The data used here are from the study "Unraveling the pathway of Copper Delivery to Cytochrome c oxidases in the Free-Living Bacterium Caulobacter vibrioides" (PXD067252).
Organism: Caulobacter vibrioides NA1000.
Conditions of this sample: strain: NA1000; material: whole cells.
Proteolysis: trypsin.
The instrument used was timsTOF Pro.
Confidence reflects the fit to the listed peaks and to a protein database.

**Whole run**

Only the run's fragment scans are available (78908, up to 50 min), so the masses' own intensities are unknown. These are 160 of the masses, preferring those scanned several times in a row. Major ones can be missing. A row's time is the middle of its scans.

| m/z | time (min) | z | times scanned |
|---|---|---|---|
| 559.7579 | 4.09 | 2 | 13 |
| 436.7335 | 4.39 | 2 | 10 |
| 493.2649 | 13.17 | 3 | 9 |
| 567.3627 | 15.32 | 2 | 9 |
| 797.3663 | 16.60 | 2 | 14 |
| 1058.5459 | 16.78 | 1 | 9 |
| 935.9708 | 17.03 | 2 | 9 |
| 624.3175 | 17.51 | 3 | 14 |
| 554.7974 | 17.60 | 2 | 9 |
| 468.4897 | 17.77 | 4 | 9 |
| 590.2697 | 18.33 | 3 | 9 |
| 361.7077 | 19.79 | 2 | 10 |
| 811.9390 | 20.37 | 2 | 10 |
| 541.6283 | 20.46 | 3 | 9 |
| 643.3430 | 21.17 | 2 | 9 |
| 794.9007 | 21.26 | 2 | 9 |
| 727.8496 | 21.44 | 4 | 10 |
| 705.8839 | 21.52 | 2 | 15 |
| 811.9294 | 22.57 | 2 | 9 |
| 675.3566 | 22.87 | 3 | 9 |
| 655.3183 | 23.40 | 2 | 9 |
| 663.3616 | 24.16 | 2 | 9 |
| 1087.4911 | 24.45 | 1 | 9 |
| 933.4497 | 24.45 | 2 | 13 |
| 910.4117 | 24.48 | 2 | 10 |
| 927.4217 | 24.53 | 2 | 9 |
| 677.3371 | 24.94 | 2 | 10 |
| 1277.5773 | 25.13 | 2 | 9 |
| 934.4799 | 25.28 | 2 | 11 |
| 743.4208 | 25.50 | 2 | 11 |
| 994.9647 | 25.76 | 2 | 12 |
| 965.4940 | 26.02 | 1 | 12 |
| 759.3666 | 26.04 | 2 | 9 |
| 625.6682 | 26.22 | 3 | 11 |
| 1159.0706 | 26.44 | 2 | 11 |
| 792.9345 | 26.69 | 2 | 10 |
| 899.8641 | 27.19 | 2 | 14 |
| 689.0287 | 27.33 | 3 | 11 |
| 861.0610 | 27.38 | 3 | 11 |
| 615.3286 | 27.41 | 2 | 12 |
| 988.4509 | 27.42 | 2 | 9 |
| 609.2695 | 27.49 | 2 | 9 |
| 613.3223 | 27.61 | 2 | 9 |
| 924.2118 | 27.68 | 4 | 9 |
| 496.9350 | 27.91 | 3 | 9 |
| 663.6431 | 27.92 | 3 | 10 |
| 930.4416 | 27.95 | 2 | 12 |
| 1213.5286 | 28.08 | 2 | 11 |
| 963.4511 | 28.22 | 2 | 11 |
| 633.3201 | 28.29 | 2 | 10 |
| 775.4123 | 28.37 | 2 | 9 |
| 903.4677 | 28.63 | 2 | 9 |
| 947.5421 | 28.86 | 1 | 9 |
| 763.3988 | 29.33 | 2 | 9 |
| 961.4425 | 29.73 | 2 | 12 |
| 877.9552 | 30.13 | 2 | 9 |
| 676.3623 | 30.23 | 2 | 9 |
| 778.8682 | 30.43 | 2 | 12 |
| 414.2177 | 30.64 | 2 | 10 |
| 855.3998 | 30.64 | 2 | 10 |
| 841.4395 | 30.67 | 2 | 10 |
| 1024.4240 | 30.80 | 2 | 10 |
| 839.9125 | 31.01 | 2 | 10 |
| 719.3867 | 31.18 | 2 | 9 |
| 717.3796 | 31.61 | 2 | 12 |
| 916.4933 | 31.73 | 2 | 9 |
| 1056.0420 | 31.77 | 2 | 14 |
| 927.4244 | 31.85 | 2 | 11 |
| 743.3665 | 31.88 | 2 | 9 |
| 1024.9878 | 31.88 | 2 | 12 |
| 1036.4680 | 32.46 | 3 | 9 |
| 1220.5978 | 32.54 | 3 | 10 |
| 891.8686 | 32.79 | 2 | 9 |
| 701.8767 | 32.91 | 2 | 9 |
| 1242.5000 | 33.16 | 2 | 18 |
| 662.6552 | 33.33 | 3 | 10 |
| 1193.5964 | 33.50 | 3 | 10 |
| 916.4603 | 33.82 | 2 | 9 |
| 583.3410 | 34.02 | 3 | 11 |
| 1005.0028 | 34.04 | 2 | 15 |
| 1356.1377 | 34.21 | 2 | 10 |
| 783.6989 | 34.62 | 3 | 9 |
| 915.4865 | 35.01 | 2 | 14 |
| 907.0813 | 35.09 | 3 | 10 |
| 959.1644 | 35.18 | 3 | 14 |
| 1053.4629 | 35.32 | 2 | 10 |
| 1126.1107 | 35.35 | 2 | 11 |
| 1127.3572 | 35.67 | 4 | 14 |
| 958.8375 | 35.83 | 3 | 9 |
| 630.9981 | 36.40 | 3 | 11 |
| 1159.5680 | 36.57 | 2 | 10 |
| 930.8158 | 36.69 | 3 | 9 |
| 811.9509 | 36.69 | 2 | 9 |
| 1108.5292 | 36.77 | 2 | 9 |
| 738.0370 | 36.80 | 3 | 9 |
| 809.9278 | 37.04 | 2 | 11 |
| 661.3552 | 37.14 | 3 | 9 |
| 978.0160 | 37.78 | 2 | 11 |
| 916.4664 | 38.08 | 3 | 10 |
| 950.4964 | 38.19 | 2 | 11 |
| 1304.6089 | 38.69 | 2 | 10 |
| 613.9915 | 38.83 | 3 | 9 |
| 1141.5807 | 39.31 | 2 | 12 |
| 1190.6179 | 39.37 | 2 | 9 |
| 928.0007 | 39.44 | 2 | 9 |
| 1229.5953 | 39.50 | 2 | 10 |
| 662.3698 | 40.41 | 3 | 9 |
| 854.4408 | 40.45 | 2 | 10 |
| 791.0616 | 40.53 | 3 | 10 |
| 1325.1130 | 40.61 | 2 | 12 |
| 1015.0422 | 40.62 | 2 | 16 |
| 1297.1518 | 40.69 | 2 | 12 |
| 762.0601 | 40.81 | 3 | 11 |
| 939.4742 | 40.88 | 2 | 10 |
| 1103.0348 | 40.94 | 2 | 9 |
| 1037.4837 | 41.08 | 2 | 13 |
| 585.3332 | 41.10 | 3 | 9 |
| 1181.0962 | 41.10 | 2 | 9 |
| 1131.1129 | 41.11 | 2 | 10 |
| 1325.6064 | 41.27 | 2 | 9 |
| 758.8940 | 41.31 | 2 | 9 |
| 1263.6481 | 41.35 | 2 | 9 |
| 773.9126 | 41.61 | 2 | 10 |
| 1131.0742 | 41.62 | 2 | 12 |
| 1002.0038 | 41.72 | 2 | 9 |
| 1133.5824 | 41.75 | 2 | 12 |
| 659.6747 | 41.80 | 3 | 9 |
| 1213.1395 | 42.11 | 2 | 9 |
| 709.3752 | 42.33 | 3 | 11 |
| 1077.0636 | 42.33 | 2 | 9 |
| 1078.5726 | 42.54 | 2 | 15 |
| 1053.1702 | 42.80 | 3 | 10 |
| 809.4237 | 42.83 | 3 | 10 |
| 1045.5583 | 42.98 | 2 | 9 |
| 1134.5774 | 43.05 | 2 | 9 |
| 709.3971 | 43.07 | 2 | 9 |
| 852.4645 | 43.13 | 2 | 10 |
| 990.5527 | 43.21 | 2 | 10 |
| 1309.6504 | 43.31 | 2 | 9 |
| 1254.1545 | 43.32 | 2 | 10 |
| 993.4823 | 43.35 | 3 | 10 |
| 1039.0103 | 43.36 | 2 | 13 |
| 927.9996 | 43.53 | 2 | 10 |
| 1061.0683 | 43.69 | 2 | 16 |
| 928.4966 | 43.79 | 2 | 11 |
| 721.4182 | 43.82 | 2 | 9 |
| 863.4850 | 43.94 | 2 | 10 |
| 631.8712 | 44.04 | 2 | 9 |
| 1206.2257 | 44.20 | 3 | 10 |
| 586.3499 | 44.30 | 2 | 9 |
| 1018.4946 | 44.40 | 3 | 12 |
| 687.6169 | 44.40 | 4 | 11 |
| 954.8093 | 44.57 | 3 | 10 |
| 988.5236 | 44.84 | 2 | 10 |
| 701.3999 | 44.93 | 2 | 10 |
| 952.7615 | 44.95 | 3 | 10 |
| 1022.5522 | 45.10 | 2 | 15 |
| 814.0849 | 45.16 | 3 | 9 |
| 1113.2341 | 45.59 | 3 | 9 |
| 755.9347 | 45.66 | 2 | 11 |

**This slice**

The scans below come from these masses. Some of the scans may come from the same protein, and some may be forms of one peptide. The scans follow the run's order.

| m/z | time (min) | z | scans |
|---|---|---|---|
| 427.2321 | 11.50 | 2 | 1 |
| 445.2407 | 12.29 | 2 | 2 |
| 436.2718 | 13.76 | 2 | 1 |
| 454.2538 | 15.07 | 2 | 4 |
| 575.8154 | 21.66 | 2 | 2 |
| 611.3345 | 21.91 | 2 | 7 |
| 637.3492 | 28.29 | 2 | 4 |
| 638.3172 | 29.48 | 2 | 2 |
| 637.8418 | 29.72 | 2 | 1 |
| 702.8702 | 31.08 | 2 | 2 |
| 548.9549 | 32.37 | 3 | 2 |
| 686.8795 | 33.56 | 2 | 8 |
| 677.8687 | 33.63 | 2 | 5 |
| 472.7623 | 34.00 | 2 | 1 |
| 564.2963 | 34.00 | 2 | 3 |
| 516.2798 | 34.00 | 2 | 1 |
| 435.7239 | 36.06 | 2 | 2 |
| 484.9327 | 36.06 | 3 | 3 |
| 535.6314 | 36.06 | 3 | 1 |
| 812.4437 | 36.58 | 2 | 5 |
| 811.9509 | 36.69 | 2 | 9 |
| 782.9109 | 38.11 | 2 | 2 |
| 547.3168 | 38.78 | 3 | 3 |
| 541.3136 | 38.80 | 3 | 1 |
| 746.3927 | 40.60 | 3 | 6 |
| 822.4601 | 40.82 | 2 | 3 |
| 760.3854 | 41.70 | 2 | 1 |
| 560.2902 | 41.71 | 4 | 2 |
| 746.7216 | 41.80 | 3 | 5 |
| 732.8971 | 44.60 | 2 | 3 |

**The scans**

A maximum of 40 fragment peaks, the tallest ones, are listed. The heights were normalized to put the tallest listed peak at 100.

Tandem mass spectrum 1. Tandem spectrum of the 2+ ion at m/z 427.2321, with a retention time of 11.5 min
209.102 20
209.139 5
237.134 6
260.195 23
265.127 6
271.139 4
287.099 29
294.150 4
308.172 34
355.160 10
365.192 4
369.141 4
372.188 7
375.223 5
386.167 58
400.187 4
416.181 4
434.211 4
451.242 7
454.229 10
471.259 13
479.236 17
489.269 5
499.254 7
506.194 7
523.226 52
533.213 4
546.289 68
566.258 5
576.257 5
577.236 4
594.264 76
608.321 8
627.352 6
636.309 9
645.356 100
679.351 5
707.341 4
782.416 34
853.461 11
Peak annotations:
209.10: b2
209.14: int(HV-CO)
237.13: int(HV)
260.20: y2
271.14: int(VGN)
287.10: int(GND)
308.17: b3
365.19: b4
375.22: y3
386.17: int(VGND)
451.24: a5
471.26: y4-H2O
479.24: b5
489.27: y4
546.29: y5
576.26: b6-H2O
577.24: b6-NH3
594.26: b6
627.35: y6-H2O
645.36: y6
679.35: a7
707.34: b7
782.42: y7
Peptide candidates:
1. AHVGNDIK | firm

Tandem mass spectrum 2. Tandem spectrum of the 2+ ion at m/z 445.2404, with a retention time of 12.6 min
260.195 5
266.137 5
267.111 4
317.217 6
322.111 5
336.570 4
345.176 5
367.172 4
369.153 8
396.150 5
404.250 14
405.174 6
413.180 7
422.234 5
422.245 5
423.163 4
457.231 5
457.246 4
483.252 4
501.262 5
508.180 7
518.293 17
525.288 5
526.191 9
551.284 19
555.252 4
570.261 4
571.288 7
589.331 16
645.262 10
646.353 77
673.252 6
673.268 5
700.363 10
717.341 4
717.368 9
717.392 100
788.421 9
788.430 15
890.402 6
Peak annotations:
260.20: y2
317.22: y3
404.25: y4
501.26: y5-NH3
518.29: y5
555.25: b7-H2O
589.33: y6
646.35: y7
700.36: y8-NH3
717.39: y8
788.43: y9
Peptide candidates:
1. TAAGANSGLK | firm

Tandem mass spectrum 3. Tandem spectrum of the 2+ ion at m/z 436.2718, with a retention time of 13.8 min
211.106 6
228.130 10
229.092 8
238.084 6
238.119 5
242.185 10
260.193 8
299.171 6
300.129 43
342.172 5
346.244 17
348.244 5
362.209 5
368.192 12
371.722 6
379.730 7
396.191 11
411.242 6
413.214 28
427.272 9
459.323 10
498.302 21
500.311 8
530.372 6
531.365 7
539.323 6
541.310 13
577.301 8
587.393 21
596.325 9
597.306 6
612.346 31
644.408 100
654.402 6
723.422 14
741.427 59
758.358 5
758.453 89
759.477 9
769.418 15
Peak annotations:
211.11: b2-NH3
228.13: b2
229.09: int(NGG)
242.19: int(LK)
299.17: int(GGAL)
300.13: int(NGGA)
342.17: b4
346.24: y3
379.73: y8++
396.19: b5-NH3
413.21: b5
427.27: p-H2O++
459.32: y4
530.37: y5
587.39: y6
644.41: y7
654.40: b7
741.43: y8-NH3
758.45: y8
Peptide candidates:
1. INGGALKAK | firm

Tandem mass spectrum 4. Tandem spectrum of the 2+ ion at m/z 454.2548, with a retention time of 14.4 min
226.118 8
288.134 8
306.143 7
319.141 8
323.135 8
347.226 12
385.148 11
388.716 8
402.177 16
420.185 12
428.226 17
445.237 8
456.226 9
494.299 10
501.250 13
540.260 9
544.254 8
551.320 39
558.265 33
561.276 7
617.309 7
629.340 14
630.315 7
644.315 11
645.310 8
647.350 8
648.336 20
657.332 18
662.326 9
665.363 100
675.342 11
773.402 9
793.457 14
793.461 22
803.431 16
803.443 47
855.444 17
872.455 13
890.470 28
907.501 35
Peak annotations:
226.12: b2-NH3
288.13: int(GFT-H2O)
306.14: int(GFT)
319.14: int(NGF)
347.23: y3
388.72: y7-NH3++
420.19: int(NGFT)
494.30: y4
544.25: b5-NH3
551.32: y5
561.28: b5
644.32: b6-H2O
647.35: y6-H2O
648.34: y6-NH3
662.33: b6
665.36: y6
793.46: y7
907.50: p
Peptide candidates:
1. NKNGFTVK | firm

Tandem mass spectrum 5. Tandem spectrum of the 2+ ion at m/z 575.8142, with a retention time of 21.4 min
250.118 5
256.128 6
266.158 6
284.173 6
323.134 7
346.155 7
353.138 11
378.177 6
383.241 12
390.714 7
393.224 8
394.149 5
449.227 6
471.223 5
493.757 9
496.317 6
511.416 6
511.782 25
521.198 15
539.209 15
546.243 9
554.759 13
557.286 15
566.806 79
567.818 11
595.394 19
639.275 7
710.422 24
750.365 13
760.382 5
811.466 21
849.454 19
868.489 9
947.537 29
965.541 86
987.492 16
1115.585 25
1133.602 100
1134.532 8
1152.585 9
Peak annotations:
256.13: int(PGT)
284.17: y2
323.13: b4-NH3
383.24: y3
493.76: b10-H2O++
496.32: y4
511.78: y10++
539.21: b6-NH3
566.81: p-H2O++
595.39: y5
710.42: y6
811.47: y7
849.45: b9-H2O
868.49: y8
947.54: y9-H2O
965.54: y9
987.49: b10-NH3
Peptide candidates:
1. QGPGTDVLVHK | firm

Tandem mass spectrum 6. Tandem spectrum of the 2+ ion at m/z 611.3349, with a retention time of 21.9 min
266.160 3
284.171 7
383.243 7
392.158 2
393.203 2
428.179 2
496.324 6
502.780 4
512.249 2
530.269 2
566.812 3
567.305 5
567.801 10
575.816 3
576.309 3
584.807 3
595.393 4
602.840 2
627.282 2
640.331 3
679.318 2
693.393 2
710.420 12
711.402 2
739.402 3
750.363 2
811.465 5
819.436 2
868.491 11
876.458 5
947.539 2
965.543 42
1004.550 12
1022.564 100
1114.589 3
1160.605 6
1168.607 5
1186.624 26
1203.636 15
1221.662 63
Against scan 5, the neutral mass is about 71.04 Da heavier. Recurring here: scan 5's y2, y3, y4, y5, y6, y7, y8 and y9.
Peak annotations:
266.16: y2-H2O
284.17: y2
383.24: y3
496.32: y4
502.78: y10-H2O++
512.25: b6
566.81: y11-H2O++
567.31: y11-NH3++
575.82: y11++
595.39: y5
693.39: y6-NH3
710.42: y6
811.47: y7
868.49: y8
947.54: y9-H2O
965.54: y9
1004.55: y10-H2O
1022.56: y10
1221.66: p
Peptide candidates:
1. AQGPGTDVLVHK | firm

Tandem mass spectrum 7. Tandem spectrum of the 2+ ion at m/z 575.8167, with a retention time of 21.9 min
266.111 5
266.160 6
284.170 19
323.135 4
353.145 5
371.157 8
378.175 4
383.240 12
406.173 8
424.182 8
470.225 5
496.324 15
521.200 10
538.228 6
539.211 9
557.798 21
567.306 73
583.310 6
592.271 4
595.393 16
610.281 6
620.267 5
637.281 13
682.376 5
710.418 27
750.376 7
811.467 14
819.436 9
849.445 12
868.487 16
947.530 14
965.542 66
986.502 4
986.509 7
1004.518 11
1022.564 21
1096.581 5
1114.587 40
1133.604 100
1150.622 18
The same precursor as scan 5. Shared peaks include scan 5's y2, y3, y4, y5, y6, y7, y8 and y9.
Peak annotations:
266.11: b3-NH3
266.16: y2-H2O
284.17: y2
323.14: b4-NH3
371.16: int(PGTD)
383.24: y3
424.18: b5-NH3
470.23: int(PGTDV)
496.32: y4
538.23: b6-H2O
539.21: b6-NH3
567.31: p-NH3++
583.31: int(PGTDVL)
595.39: y5
710.42: y6
750.38: b8-H2O
811.47: y7
849.45: b9-H2O
868.49: y8
947.53: y9-H2O
965.54: y9
986.51: b10-H2O
1004.52: b10
1022.56: y10
1150.62: p
Peptide candidates:
1. QGPGTDVLVHK | firm

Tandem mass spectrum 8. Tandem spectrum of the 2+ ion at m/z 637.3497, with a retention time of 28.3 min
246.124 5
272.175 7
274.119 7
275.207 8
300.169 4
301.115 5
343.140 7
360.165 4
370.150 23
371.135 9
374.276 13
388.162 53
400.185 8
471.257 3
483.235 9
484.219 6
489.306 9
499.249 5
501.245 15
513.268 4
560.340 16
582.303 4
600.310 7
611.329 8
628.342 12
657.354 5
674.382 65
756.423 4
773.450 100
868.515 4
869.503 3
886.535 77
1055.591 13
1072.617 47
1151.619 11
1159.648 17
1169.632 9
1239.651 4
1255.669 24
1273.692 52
Peak annotations:
246.12: int(SW-CO)
272.18: int(WL-CO)
274.12: int(SW)
275.21: y2
300.17: int(WL)
301.12: int(NAD)
360.17: a3
370.15: b3-H2O
371.14: b3-NH3
374.28: y3
388.16: b3
400.19: int(VNAD)
483.24: b4-H2O
484.22: b4-NH3
489.31: y4
501.25: b4
560.34: y5
582.30: b5-H2O
600.31: b5
628.34: p-H2O++
657.35: y6-NH3
674.38: y6
756.42: y7-NH3
773.45: y7
869.50: y8-NH3
886.54: y8
1055.59: y9-NH3
1072.62: y9
1159.65: y10
1273.69: p
Peptide candidates:
1. NSWLVNADVKK | firm

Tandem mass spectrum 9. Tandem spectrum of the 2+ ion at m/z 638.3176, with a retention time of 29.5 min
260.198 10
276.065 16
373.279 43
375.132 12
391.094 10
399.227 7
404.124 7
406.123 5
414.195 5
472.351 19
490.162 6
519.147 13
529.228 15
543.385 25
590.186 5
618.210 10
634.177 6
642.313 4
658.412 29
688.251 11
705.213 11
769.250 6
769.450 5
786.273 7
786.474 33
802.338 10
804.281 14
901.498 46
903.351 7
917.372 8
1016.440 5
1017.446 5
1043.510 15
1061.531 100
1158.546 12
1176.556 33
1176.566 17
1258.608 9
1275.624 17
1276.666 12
Peak annotations:
260.20: y2
276.07: int(DC(cam))
373.28: y3
375.13: b3
391.09: int(DC(cam)D)
404.12: int(C(cam)DQ)
414.20: int(QDAV)
472.35: y4
490.16: b4
519.15: int(DC(cam)DQ)
543.39: y5
618.21: b5
658.41: y6
769.45: y7-NH3
786.27: b7-H2O
786.47: y7
804.28: b7
901.50: y8
903.35: b8
1016.44: b9
1017.45: b9 isotope
1043.51: y9-H2O
1061.53: y9
1158.55: y10-H2O
1176.56: y10
1275.62: p
Peptide candidates:
1. VDC(cam)DQDAVLLK | firm

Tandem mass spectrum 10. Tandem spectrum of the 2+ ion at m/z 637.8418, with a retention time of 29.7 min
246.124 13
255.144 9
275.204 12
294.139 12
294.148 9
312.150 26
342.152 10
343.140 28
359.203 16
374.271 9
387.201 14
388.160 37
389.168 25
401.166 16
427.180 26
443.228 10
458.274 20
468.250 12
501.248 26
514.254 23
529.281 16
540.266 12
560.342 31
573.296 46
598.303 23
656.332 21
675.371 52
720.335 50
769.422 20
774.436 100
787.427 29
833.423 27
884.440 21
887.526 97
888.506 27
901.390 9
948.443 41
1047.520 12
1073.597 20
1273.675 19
Against scan 8, the neutral mass is about 0.98 Da heavier. Recurring here: scan 8's b3, b4, y2, y3 and y5. Moved by the same mass: that scan's y6 to 675.37, y7 to 774.44, y8 to 887.53, y9 to 1073.60.
Peak annotations:
275.20: y2
374.27: y3
387.20: int(SWL)
388.16: b3
401.17: int(VN(deam)AD)
501.25: b4
560.34: y5
675.37: y6
774.44: y7
887.53: y8
901.39: b8
1073.60: y9
Peptide candidates:
1. NSWLVN(deam)ADVKK | firm

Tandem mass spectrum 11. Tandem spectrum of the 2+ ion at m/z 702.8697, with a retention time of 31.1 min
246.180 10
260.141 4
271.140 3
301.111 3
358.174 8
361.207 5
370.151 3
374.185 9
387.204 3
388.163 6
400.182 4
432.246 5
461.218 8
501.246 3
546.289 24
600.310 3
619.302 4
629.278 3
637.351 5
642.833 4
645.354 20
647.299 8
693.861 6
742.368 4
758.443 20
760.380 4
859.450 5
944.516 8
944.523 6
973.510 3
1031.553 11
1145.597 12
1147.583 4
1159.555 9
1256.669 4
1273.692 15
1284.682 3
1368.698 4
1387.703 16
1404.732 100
Peak annotations:
246.18: y2
260.14: b2
361.21: y3
370.15: int(NSW-H2O)
374.19: b3
387.20: int(SWL)
388.16: int(NSW)
400.18: int(VNAD)
432.25: y4
461.22: b4
501.25: int(NSWL)
546.29: y5
619.30: a5
637.35: y11++
645.35: y6
647.30: b5
693.86: p-H2O++
742.37: b6-H2O
758.44: y7
760.38: b6
859.45: b7
944.52: y8
1031.55: y9
1145.60: y10
1159.56: b10
1256.67: y11-NH3
1273.69: y11
1404.73: p
Peptide candidates:
1. MKNSWLVNADVK | firm

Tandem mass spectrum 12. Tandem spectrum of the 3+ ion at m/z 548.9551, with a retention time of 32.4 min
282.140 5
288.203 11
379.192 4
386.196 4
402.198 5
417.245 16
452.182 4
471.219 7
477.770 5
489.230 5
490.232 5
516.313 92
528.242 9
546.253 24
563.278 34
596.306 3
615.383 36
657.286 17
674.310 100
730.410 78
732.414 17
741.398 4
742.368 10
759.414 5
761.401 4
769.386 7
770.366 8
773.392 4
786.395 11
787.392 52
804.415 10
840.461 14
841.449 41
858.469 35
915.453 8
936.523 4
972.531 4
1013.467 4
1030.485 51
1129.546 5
Peak annotations:
288.20: y2
402.20: b4
417.25: y3
471.22: b5-H2O
477.77: y8-NH3++
489.23: b5
516.31: y4
528.24: b6-H2O
546.25: b6
615.38: y5
657.29: b7-NH3
674.31: b7
730.41: y6
769.39: b8-H2O
770.37: b8-NH3
787.39: b8
840.46: y7-H2O
841.45: y7-NH3
858.47: y7
915.45: b9
1030.49: b10
1129.55: b11
Peptide candidates:
1. KGDTSGQLQDVVELR | firm

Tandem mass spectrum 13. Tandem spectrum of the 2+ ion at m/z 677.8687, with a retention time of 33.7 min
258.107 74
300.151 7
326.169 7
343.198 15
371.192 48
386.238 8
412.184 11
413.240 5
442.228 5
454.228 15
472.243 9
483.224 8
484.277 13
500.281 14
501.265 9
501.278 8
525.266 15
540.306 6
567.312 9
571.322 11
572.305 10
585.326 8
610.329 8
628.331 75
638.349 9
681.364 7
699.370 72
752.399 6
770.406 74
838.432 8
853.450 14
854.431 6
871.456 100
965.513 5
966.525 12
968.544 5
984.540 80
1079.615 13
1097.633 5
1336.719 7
Peak annotations:
258.11: b3
343.20: a4
371.19: b4
386.24: y4
484.28: b5
500.28: y5
540.31: y12-H2O++
567.31: b6-H2O
571.32: y6
585.33: b6
610.33: y7-H2O
628.33: y7
638.35: b7-H2O
681.36: y8-H2O
699.37: y8
752.40: y9-H2O
770.41: y9
853.45: y10-H2O
854.43: y10-NH3
871.46: y10
966.53: y11-H2O
984.54: y11
1079.62: y12-H2O
1097.63: y12
Peptide candidates:
1. DAAILTAAGANS(-h2o)GLK | good

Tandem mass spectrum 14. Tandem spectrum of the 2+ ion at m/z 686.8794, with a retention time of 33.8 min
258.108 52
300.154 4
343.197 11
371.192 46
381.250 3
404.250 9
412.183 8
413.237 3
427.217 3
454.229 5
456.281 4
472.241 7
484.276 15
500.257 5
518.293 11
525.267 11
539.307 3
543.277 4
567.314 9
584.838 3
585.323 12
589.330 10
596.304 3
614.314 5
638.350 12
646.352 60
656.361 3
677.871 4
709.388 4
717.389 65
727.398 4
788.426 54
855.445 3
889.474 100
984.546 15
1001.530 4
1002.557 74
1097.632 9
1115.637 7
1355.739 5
Compared with scan 13, this peptide measures about 18.02 Da heavier. Shared peaks include scan 13's b3, b4, b5 and b6. Shifted by that mass: that scan's y4 to 404.25, y5 to 518.29, y6 to 589.33, y7 to 646.35, y8 to 717.39.
Peak annotations:
258.11: b3
343.20: a4
371.19: b4
404.25: y4
456.28: a5
484.28: b5
518.29: y5
567.31: b6-H2O
584.84: y13-H2O++
585.32: b6
589.33: y6
638.35: b7-H2O
646.35: y7
656.36: b7
677.87: p-H2O++
709.39: b8-H2O
717.39: y8
727.40: b8
788.43: y9
889.47: y10
984.55: y11-H2O
1002.56: y11
1097.63: y12-H2O
1115.64: y12
Peptide candidates:
1. DAAILTAAGANSGLK | firm

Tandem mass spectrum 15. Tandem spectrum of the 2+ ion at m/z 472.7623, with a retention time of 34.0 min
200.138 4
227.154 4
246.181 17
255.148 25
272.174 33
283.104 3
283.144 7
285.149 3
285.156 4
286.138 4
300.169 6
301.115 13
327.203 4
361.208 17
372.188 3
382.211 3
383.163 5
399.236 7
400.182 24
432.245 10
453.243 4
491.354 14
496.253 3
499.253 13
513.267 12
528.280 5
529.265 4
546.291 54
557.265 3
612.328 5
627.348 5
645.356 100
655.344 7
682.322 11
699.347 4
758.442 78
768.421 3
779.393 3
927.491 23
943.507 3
Relative to scan 11, this peptide measures about 460.21 Da lighter. Shared peaks include scan 11's y2, y3, y4, y5, y6 and y7. Moved by the same mass: scan 11's b6 to 300.17 (b2 here), b7 to 399.24 (b3 here), b10 to 699.35 (b6 here).
Peak annotations:
246.18: y2
272.17: a2
285.16: int(VNA)
286.14: int(ADV)
300.17: b2
301.12: int(NAD)
327.20: int(LVN)
361.21: y3
399.24: b3
400.18: int(VNAD)
432.25: y4
496.25: b4-NH3
528.28: y5-H2O
529.27: y5-NH3
546.29: y5
627.35: y6-H2O
645.36: y6
682.32: b6-NH3
699.35: b6
758.44: y7
Peptide candidates:
1. WLVNADVK | firm

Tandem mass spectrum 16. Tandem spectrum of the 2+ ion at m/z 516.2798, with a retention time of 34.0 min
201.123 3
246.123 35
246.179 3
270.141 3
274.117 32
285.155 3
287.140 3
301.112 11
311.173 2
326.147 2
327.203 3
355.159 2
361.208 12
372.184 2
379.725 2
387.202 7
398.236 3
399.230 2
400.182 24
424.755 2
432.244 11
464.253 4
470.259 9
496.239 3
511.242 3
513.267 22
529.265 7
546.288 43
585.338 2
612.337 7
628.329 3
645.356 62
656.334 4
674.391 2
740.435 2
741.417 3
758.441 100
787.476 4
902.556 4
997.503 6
Relative to scan 15, the neutral mass is about 87.04 Da heavier. The peaks in common include scan 15's y2, y3, y4, y5, y6 and y7. Moved by the same mass: scan 15's b2 to 387.20 (b3 here).
Peak annotations:
246.12: a2
246.18: y2
274.12: b2
285.16: int(VNA)
301.11: int(NAD)
327.20: int(LVN)
361.21: y3
379.73: y7++
387.20: b3
398.24: int(LVNA)
400.18: int(VNAD)
432.24: y4
464.25: y8-NH3++
529.27: y5-NH3
546.29: y5
628.33: y6-NH3
645.36: y6
740.44: y7-H2O
741.42: y7-NH3
758.44: y7
Peptide candidates:
1. SWLVNADVK | firm

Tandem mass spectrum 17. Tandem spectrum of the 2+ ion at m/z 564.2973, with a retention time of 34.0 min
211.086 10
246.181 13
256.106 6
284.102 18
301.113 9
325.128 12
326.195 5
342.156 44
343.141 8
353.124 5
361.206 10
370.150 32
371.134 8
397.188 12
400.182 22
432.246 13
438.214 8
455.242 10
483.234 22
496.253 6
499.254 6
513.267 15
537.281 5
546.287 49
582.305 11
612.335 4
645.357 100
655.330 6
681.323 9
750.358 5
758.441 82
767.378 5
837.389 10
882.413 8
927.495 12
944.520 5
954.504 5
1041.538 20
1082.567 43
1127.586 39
Relative to scan 16, this peptide measures about 96.03 Da heavier. Shared peaks include that scan's y2, y3, y4, y5, y6 and y7. Moved by the same mass: scan 16's b2 to 370.15 (b3 here), b3 to 483.23 (b4 here).
Peak annotations:
246.18: y2
256.11: int(S(-h2o)W)
301.11: int(NAD)
342.16: a3
353.12: b3-NH3
361.21: y3
370.15: b3
400.18: int(VNAD)
432.25: y4
455.24: a4
483.23: b4
546.29: y5
582.31: b5
645.36: y6
750.36: b7-NH3
758.44: y7
767.38: b7
882.41: b8
927.50: y8-NH3
944.52: y8
1127.59: p
Peptide candidates:
1. NS(-h2o)WLVNADVK | good

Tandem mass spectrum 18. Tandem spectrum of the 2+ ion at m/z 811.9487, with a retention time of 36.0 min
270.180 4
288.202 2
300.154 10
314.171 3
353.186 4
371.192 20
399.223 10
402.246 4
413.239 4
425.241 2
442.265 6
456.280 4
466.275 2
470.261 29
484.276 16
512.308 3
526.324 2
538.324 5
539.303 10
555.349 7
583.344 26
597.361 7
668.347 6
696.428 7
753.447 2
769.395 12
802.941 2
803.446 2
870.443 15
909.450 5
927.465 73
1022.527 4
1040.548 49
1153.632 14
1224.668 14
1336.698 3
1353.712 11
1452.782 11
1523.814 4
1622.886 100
Peak annotations:
270.18: b3
288.20: y2
300.15: int(AVE)
314.17: int(EAI)
371.19: int(AVEA)
399.22: b4
402.25: y3
413.24: int(VEAI)
442.27: a5
470.26: b5
539.30: y4
555.35: a6
583.34: b6
668.35: y5
696.43: b7
753.45: b8
769.40: y6
802.94: p-H2O++
803.45: p-H2O++ isotope
870.44: y7
909.45: y8-H2O
927.47: y8
1022.53: y9-H2O
1040.55: y9
1153.63: y10
1224.67: y11
1353.71: y12
1452.78: y13
1523.81: y14
1622.89: p
Peptide candidates:
1. VAVEAILGTTEHNIR | firm

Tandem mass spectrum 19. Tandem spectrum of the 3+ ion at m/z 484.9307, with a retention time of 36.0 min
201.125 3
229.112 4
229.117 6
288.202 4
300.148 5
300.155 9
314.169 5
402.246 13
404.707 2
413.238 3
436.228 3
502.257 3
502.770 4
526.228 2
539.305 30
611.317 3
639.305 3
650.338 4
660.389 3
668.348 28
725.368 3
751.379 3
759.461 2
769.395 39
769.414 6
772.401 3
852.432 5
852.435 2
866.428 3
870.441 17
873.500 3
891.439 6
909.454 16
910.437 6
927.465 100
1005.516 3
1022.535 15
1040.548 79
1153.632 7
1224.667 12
Compared with scan 18, the neutral mass is about 170.11 Da lighter. Recurring here: scan 18's y4, y5, y6, y7, y8, y9, y10 and y11. Moved by the same mass: that scan's b4 to 229.12 (b2 here), b5 to 300.16 (b3 here), b6 to 413.24 (b4 here).
Peak annotations:
201.13: a2
229.12: b2
288.20: y2
300.16: b3
314.17: int(EAI)
402.25: y3
413.24: b4
539.31: y4
650.34: y5-H2O
668.35: y5
751.38: y6-H2O
769.40: y6
852.43: y7-H2O
870.44: y7
909.45: y8-H2O
910.44: y8-NH3
927.47: y8
1022.54: y9-H2O
1040.55: y9
1153.63: y10
1224.67: y11
Peptide candidates:
1. VEAILGTTEHNIR | firm

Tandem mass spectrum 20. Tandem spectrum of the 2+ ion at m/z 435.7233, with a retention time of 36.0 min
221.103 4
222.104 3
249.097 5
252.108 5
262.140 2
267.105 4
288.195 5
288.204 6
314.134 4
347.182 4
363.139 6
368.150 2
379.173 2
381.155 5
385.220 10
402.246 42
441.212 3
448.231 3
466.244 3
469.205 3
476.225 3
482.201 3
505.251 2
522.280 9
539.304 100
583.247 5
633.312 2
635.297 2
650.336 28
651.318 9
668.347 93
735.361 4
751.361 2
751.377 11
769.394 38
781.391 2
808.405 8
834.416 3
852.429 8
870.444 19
Against scan 19, the neutral mass is about 582.34 Da lighter. Recurring here: that scan's y2, y3, y4, y5 and y6.
Peak annotations:
252.11: int(HN)
288.20: y2
314.13: b3-H2O
385.22: y3-NH3
402.25: y3
441.21: a4
469.21: b4
482.20: int(TEHN)
522.28: y4-NH3
539.30: y4
583.25: b5
650.34: y5-H2O
651.32: y5-NH3
668.35: y5
751.38: y6-H2O
769.39: y6
870.44: p
Peptide candidates:
1. TTEHNIR | firm

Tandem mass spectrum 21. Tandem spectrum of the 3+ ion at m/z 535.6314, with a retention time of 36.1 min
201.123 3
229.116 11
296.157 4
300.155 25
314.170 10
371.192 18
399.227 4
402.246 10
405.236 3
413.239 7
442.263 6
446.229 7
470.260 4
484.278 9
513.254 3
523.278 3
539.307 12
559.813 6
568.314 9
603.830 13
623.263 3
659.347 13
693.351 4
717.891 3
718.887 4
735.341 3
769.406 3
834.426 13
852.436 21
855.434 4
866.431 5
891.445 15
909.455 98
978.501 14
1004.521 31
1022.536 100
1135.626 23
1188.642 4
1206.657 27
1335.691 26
Relative to scan 18, this peptide measures about 18.01 Da lighter. Recurring here: scan 18's b4, b5, y3, y4 and y6. Moved by the same mass: scan 18's y7 to 852.44, y8 to 909.46, y9 to 1022.54, y10 to 1135.63, y11 to 1206.66.
Peak annotations:
300.16: int(AVE)
314.17: int(EAI)
371.19: int(AVEA)
399.23: b4
402.25: y3
413.24: int(VEAI)
442.26: a5
446.23: y8-H2O++
470.26: b5
539.31: y4
568.31: y10++
603.83: y11++
659.35: b13++
717.89: y13++
769.41: y6
834.43: y7-H2O
852.44: y7
891.45: y8-H2O
909.46: y8
1004.52: y9-H2O
1022.54: y9
1135.63: y10
1188.64: y11-H2O
1206.66: y11
1335.69: y12
Peptide candidates:
1. VAVEAILGT(-h2o)TEHNIR | fair
2. VAVEAILGTT(-h2o)EHNIR | speculative
3. VAVEAILGTTE(-h2o)HNIR | speculative
The doubt is over which residue is modified.

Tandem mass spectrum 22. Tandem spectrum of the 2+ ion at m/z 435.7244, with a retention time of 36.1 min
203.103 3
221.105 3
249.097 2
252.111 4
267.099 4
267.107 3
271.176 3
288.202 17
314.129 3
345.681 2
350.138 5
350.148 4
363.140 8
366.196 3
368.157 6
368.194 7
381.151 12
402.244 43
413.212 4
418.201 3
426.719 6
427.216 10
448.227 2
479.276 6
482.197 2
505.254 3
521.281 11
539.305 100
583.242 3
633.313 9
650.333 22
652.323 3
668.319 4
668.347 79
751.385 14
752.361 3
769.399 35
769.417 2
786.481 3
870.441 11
Same precursor as scan 20 and at about the same time. Shared peaks include that scan's b5, y2, y3, y4, y5 and y6.
Peak annotations:
203.10: b2
249.10: int(EH-H2O)
252.11: int(HN)
267.11: int(EH)
271.18: y2-NH3
288.20: y2
314.13: b3-H2O
350.15: int(TEH-H2O)
363.14: int(EHN-H2O)
368.16: int(TEH)
381.15: int(EHN)
402.24: y3
426.72: p-H2O++
427.22: p-NH3++
482.20: int(TEHN)
539.31: y4
583.24: b5
650.33: y5-H2O
668.35: y5
751.39: y6-H2O
752.36: y6-NH3
769.40: y6
870.44: p
Peptide candidates:
1. TTEHNIR | firm

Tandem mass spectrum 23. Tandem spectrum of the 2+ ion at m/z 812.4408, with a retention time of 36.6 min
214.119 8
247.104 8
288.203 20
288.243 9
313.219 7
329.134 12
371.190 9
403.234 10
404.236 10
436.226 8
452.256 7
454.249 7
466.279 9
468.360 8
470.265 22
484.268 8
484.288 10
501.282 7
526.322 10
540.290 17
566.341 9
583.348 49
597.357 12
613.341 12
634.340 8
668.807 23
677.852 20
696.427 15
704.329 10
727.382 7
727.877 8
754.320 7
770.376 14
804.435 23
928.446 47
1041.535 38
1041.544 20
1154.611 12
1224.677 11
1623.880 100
Relative to scan 18, this peptide measures about 0.98 Da heavier. The peaks in common include that scan's b5, b6, b7 and y2. Shifted by that mass: scan 18's y3 to 403.23, y4 to 540.29, y6 to 770.38, y8 to 928.45, y9 to 1041.54.
Peak annotations:
288.20: y2
371.19: int(AVEA)
403.23: y3
436.23: y7++
452.26: b5-H2O
470.27: b5
540.29: y4
583.35: b6
613.34: y11++
677.85: y12++
696.43: b7
727.38: y13++
727.88: y13++ isotope
770.38: y6
928.45: y8
1041.54: y9
1154.61: y10
1623.88: p
Peptide candidates:
1. VAVEAILGTTEHN(deam)IR | firm

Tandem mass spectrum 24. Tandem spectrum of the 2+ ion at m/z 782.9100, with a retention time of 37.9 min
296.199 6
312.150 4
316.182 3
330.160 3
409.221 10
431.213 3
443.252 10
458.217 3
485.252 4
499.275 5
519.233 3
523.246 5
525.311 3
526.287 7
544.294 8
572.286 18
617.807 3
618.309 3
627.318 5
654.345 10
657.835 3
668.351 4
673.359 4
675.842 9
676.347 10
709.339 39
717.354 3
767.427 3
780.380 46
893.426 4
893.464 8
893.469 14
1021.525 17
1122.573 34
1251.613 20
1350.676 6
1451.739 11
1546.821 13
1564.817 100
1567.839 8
Peak annotations:
296.20: b3-H2O
409.22: y3
431.21: int(TVET)
443.25: b4
485.25: int(IAHY)
519.23: int(AHYF)
526.29: b5-H2O
544.29: b5
572.29: y4
654.35: b6-H2O
675.84: y11++
676.35: y11++ isotope
709.34: y5
717.35: y12-H2O++
767.43: b7-H2O
780.38: y6
893.46: y7
1021.53: y8
1122.57: y9
1251.61: y10
1350.68: y11
1451.74: y12
1564.82: p
Peptide candidates:
1. LTVETQIAHYFSR | firm

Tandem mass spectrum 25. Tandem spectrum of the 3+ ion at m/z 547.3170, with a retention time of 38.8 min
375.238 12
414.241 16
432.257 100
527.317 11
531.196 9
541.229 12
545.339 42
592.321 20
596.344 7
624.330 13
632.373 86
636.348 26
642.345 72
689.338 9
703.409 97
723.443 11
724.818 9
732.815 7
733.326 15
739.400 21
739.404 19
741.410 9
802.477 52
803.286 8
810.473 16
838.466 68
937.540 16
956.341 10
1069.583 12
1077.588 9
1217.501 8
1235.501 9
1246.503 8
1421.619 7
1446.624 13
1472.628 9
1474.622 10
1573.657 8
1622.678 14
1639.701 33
Peak annotations:
375.24: y3
432.26: y4
527.32: b5
545.34: y5
624.33: b6-H2O
632.37: y6
642.35: b6
703.41: y7
739.40: b7
802.48: y8
810.47: a8
838.47: b8
937.54: b9
1077.59: b11-H2O
Peptide candidates:
1. AKVDLDPVVASIGLSR | firm

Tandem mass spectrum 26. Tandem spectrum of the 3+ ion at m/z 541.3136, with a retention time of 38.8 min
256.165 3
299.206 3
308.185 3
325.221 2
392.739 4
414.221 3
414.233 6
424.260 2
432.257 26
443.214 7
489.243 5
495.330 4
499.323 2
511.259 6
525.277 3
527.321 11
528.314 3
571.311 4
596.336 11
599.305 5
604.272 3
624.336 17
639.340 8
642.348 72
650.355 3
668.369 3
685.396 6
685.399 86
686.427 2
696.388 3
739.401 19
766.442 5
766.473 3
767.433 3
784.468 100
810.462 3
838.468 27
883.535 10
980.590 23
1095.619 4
Compared with scan 25, this peptide measures about 18.01 Da lighter. The peaks in common include that scan's b5, b6, b7, b8 and y4. Moved by the same mass: that scan's y7 to 685.40, y8 to 784.47.
Peak annotations:
299.21: b3
392.74: y8++
414.23: b4
432.26: y4
443.21: int(VDLD)
499.32: a5
527.32: b5
528.31: y5-NH3
596.34: y12-NH3++
624.34: b6-H2O
642.35: b6
668.37: y7-NH3
685.40: y7
739.40: b7
767.43: y8-NH3
784.47: y8
838.47: b8
883.54: y9
980.59: y10
1095.62: y11
Peptide candidates:
1. AKVDLDPVVAS(-h2o)IGLSR | good

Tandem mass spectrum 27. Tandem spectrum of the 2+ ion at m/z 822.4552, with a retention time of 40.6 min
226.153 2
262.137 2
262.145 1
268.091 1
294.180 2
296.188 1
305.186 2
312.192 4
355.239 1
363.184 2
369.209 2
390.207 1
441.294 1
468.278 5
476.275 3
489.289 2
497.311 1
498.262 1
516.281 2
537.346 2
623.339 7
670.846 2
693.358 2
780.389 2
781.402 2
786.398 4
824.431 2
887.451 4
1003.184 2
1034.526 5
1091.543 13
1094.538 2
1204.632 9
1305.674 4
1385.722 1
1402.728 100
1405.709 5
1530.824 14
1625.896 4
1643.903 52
Peak annotations:
226.15: int(KP)
262.14: y2
294.18: int(PTL-H2O)
312.19: int(PTL)
363.18: y3
476.28: y4
516.28: int(PTLGF)
623.34: y5
693.36: y12-NH3++
786.40: y6
887.45: y7
1034.53: y8
1091.54: y9
1204.63: y10
1305.67: y11
1385.72: y12-NH3
1402.73: y12
1530.82: y13
1643.90: p
Peptide candidates:
1. IKPTLGFTYFLTDK | firm

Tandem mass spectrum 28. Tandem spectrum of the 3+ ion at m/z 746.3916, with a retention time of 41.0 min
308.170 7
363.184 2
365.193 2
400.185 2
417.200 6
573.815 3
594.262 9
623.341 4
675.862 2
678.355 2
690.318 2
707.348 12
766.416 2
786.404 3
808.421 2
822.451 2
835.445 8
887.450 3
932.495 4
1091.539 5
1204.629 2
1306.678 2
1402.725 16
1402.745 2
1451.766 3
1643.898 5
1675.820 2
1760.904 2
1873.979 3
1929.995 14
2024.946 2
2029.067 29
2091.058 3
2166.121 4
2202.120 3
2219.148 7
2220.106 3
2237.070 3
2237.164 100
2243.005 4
Relative to scan 27, the neutral mass is about 593.26 Da heavier. The peaks in common include that scan's y3, y5, y6, y7, y9, y10 and y12.
Peak annotations:
308.17: b3
363.18: y3
365.19: b4
400.19: int(GNDI)
573.82: b11++
594.26: b6
623.34: y5
675.86: b13++
690.32: b7-NH3
707.35: b7
786.40: y6
822.45: y14++
835.45: b8
887.45: y7
932.50: b9
1091.54: y9
1204.63: y10
1402.73: y12
1451.77: b14
1643.90: y14
1930.00: y17
2029.07: y18
2091.06: b19
2166.12: y19
2237.16: p
Peptide candidates:
1. AHVGNDIKPTLGFTYFLTDK | firm

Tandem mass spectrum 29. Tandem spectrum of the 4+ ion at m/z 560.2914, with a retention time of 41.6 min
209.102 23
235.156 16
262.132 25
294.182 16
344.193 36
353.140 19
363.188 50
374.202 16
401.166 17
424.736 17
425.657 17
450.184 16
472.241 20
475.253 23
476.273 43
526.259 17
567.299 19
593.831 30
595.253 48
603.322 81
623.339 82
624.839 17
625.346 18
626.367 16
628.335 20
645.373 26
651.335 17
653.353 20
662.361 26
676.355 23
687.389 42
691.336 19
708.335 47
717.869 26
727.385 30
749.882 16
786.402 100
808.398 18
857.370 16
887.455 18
Against scan 28, this peptide measures about 0.98 Da heavier. The peaks in common include scan 28's y3, y5, y6 and y7. Moved by the same mass, divided by the ion's charge: scan 28's b6 to 595.25, b7 to 708.34, b13++ to 676.36.
Peak annotations:
209.10: b2
363.19: y3
401.17: int(GN(deam)DI)
472.24: int(N(deam)DIK)
476.27: y4
595.25: b6
623.34: y5
676.36: b13++
708.34: b7
717.87: b14-H2O++
786.40: y6
808.40: b15++
887.46: y7
Peptide candidates:
1. AHVGN(deam)DIKPTLGFTYFLTDK | good

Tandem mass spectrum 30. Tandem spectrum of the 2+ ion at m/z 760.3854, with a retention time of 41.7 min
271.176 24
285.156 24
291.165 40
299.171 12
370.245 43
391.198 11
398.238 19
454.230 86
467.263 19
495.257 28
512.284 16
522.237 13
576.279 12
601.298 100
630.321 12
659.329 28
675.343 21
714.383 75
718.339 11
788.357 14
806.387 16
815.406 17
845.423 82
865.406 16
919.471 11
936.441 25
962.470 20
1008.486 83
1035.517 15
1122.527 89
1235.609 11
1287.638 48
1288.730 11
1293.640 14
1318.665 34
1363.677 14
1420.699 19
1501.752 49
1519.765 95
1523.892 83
Peak annotations:
285.16: b4
291.17: y3
299.17: int(GAGL)
370.25: a5
391.20: int(LNY)
398.24: b5
454.23: y4
495.26: b6-NH3
512.28: b6
522.24: int(LNYM)
601.30: y5
675.34: b7
714.38: y6
806.39: b8
845.42: y7
919.47: b9
1008.49: y8
1122.53: y9
1235.61: y10
1363.68: y12
1420.70: y13
1519.77: p
Peptide candidates:
1. VGAGLNYMLFYSGK | firm

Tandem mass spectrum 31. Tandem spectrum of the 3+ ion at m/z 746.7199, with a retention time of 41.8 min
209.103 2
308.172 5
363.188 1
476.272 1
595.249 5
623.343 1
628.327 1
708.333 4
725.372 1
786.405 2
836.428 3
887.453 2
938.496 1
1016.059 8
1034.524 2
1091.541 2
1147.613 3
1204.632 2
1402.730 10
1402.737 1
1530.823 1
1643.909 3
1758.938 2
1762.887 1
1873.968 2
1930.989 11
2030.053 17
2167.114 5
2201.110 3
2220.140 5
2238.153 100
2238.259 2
Same neutral mass as scan 29, in a different charge state and at about the same time. Recurring here: that scan's b2, b6, b7, y3, y4, y5, y6 and y7.
Peak annotations:
209.10: b2
308.17: b3
363.19: y3
476.27: y4
595.25: b6
623.34: y5
708.33: b7
786.41: y6
836.43: b8
887.45: y7
938.50: b17++
1034.52: b10
1091.54: y9
1147.61: b11
1204.63: b12
1402.73: y12
1530.82: y13
1643.91: y14
1758.94: y15
1762.89: b16
1873.97: y16
1930.99: y17
2030.05: y18
2167.11: y19
2238.15: p
Peptide candidates:
1. AHVGN(deam)DIKPTLGFTYFLTDK | firm

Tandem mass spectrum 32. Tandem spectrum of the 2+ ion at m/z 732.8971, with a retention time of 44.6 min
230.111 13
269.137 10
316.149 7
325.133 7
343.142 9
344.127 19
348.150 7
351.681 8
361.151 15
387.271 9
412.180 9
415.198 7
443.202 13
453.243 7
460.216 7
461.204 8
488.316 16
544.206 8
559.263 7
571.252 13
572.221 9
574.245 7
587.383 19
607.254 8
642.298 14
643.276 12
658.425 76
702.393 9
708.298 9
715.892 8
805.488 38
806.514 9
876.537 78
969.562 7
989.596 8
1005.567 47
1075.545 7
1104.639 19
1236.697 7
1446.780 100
Peak annotations:
230.11: b2
343.14: b3-H2O
344.13: b3-NH3
361.15: b3
387.27: y3
443.20: b4-NH3
460.22: b4
461.20: int(TMVE)
488.32: y4
571.25: b5-H2O
587.38: y5
642.30: b6-H2O
643.28: b6-NH3
658.43: y6
805.49: y7
876.54: y8
1005.57: y9
1104.64: y10
Peptide candidates:
1. QTMVEAFAVTLVR | firm

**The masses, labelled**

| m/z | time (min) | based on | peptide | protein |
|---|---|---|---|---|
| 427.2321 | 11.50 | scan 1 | AHVGNDIK | ompW |
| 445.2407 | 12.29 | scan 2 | TAAGANSGLK | ompW |
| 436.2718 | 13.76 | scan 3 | INGGALKAK | ompW |
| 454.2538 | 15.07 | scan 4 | NKNGFTVK | ompW |
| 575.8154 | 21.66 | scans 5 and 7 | QGPGTDVLVHK | ompW |
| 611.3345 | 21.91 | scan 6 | AQGPGTDVLVHK | ompW |
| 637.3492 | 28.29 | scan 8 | NSWLVNADVKK | ompW |
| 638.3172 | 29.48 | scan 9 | VDC(cam)DQDAVLLK | hisI |
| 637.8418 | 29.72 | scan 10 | NSWLVN(deam)ADVKK | ompW |
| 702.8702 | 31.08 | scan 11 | MKNSWLVNADVK | ompW |
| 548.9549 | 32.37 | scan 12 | KGDTSGQLQDVVELR | hisI |
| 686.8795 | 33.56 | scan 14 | DAAILTAAGANSGLK | ompW |
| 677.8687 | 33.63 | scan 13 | DAAILTAAGANS(-h2o)GLK | ompW |
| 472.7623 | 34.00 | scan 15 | WLVNADVK | ompW |
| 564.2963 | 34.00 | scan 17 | NS(-h2o)WLVNADVK | ompW |
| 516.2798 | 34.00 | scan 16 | SWLVNADVK | ompW |
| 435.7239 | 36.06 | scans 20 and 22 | TTEHNIR | ompW |
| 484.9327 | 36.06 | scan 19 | VEAILGTTEHNIR | ompW |
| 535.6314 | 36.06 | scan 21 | VAVEAILGT(-h2o)TEHNIR (site uncertain) | ompW |
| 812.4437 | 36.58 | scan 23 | VAVEAILGTTEHN(deam)IR | ompW |
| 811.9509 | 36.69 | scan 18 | VAVEAILGTTEHNIR | ompW |
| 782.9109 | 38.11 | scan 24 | LTVETQIAHYFSR | hisI |
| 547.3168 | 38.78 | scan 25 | AKVDLDPVVASIGLSR | ompW |
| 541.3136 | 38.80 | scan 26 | AKVDLDPVVAS(-h2o)IGLSR | ompW |
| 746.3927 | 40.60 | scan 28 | AHVGNDIKPTLGFTYFLTDK | ompW |
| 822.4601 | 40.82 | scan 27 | IKPTLGFTYFLTDK | ompW |
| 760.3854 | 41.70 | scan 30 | VGAGLNYMLFYSGK | ompW |
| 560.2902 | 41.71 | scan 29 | AHVGN(deam)DIKPTLGFTYFLTDK | ompW |
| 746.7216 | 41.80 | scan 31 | AHVGN(deam)DIKPTLGFTYFLTDK | ompW |
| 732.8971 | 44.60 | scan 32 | QTMVEAFAVTLVR | HerA helicase-related ATPase (A0A0H3C2P9) |

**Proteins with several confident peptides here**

- Scans 1, 2, 3, 4, 5, 6, 7, 8, 10, 11, 13, 14, 15, 16, 17, 18, 19, 20, 21, 22, 23, 25, 26, 27, 28, 29, 30 and 31: 19 peptides of OmpW family outer membrane cation channel (ompW, A0A0H3C811). These scans cover residues 46-107, 131-152, 169-181 and 190-212 of its 214 residues.
- Scans 9, 12 and 24: 3 peptides of Phosphoribosyl-AMP cyclohydrolase (hisI, B8GZS0). These scans cover residues 56-68 and 76-101 of its 139 residues.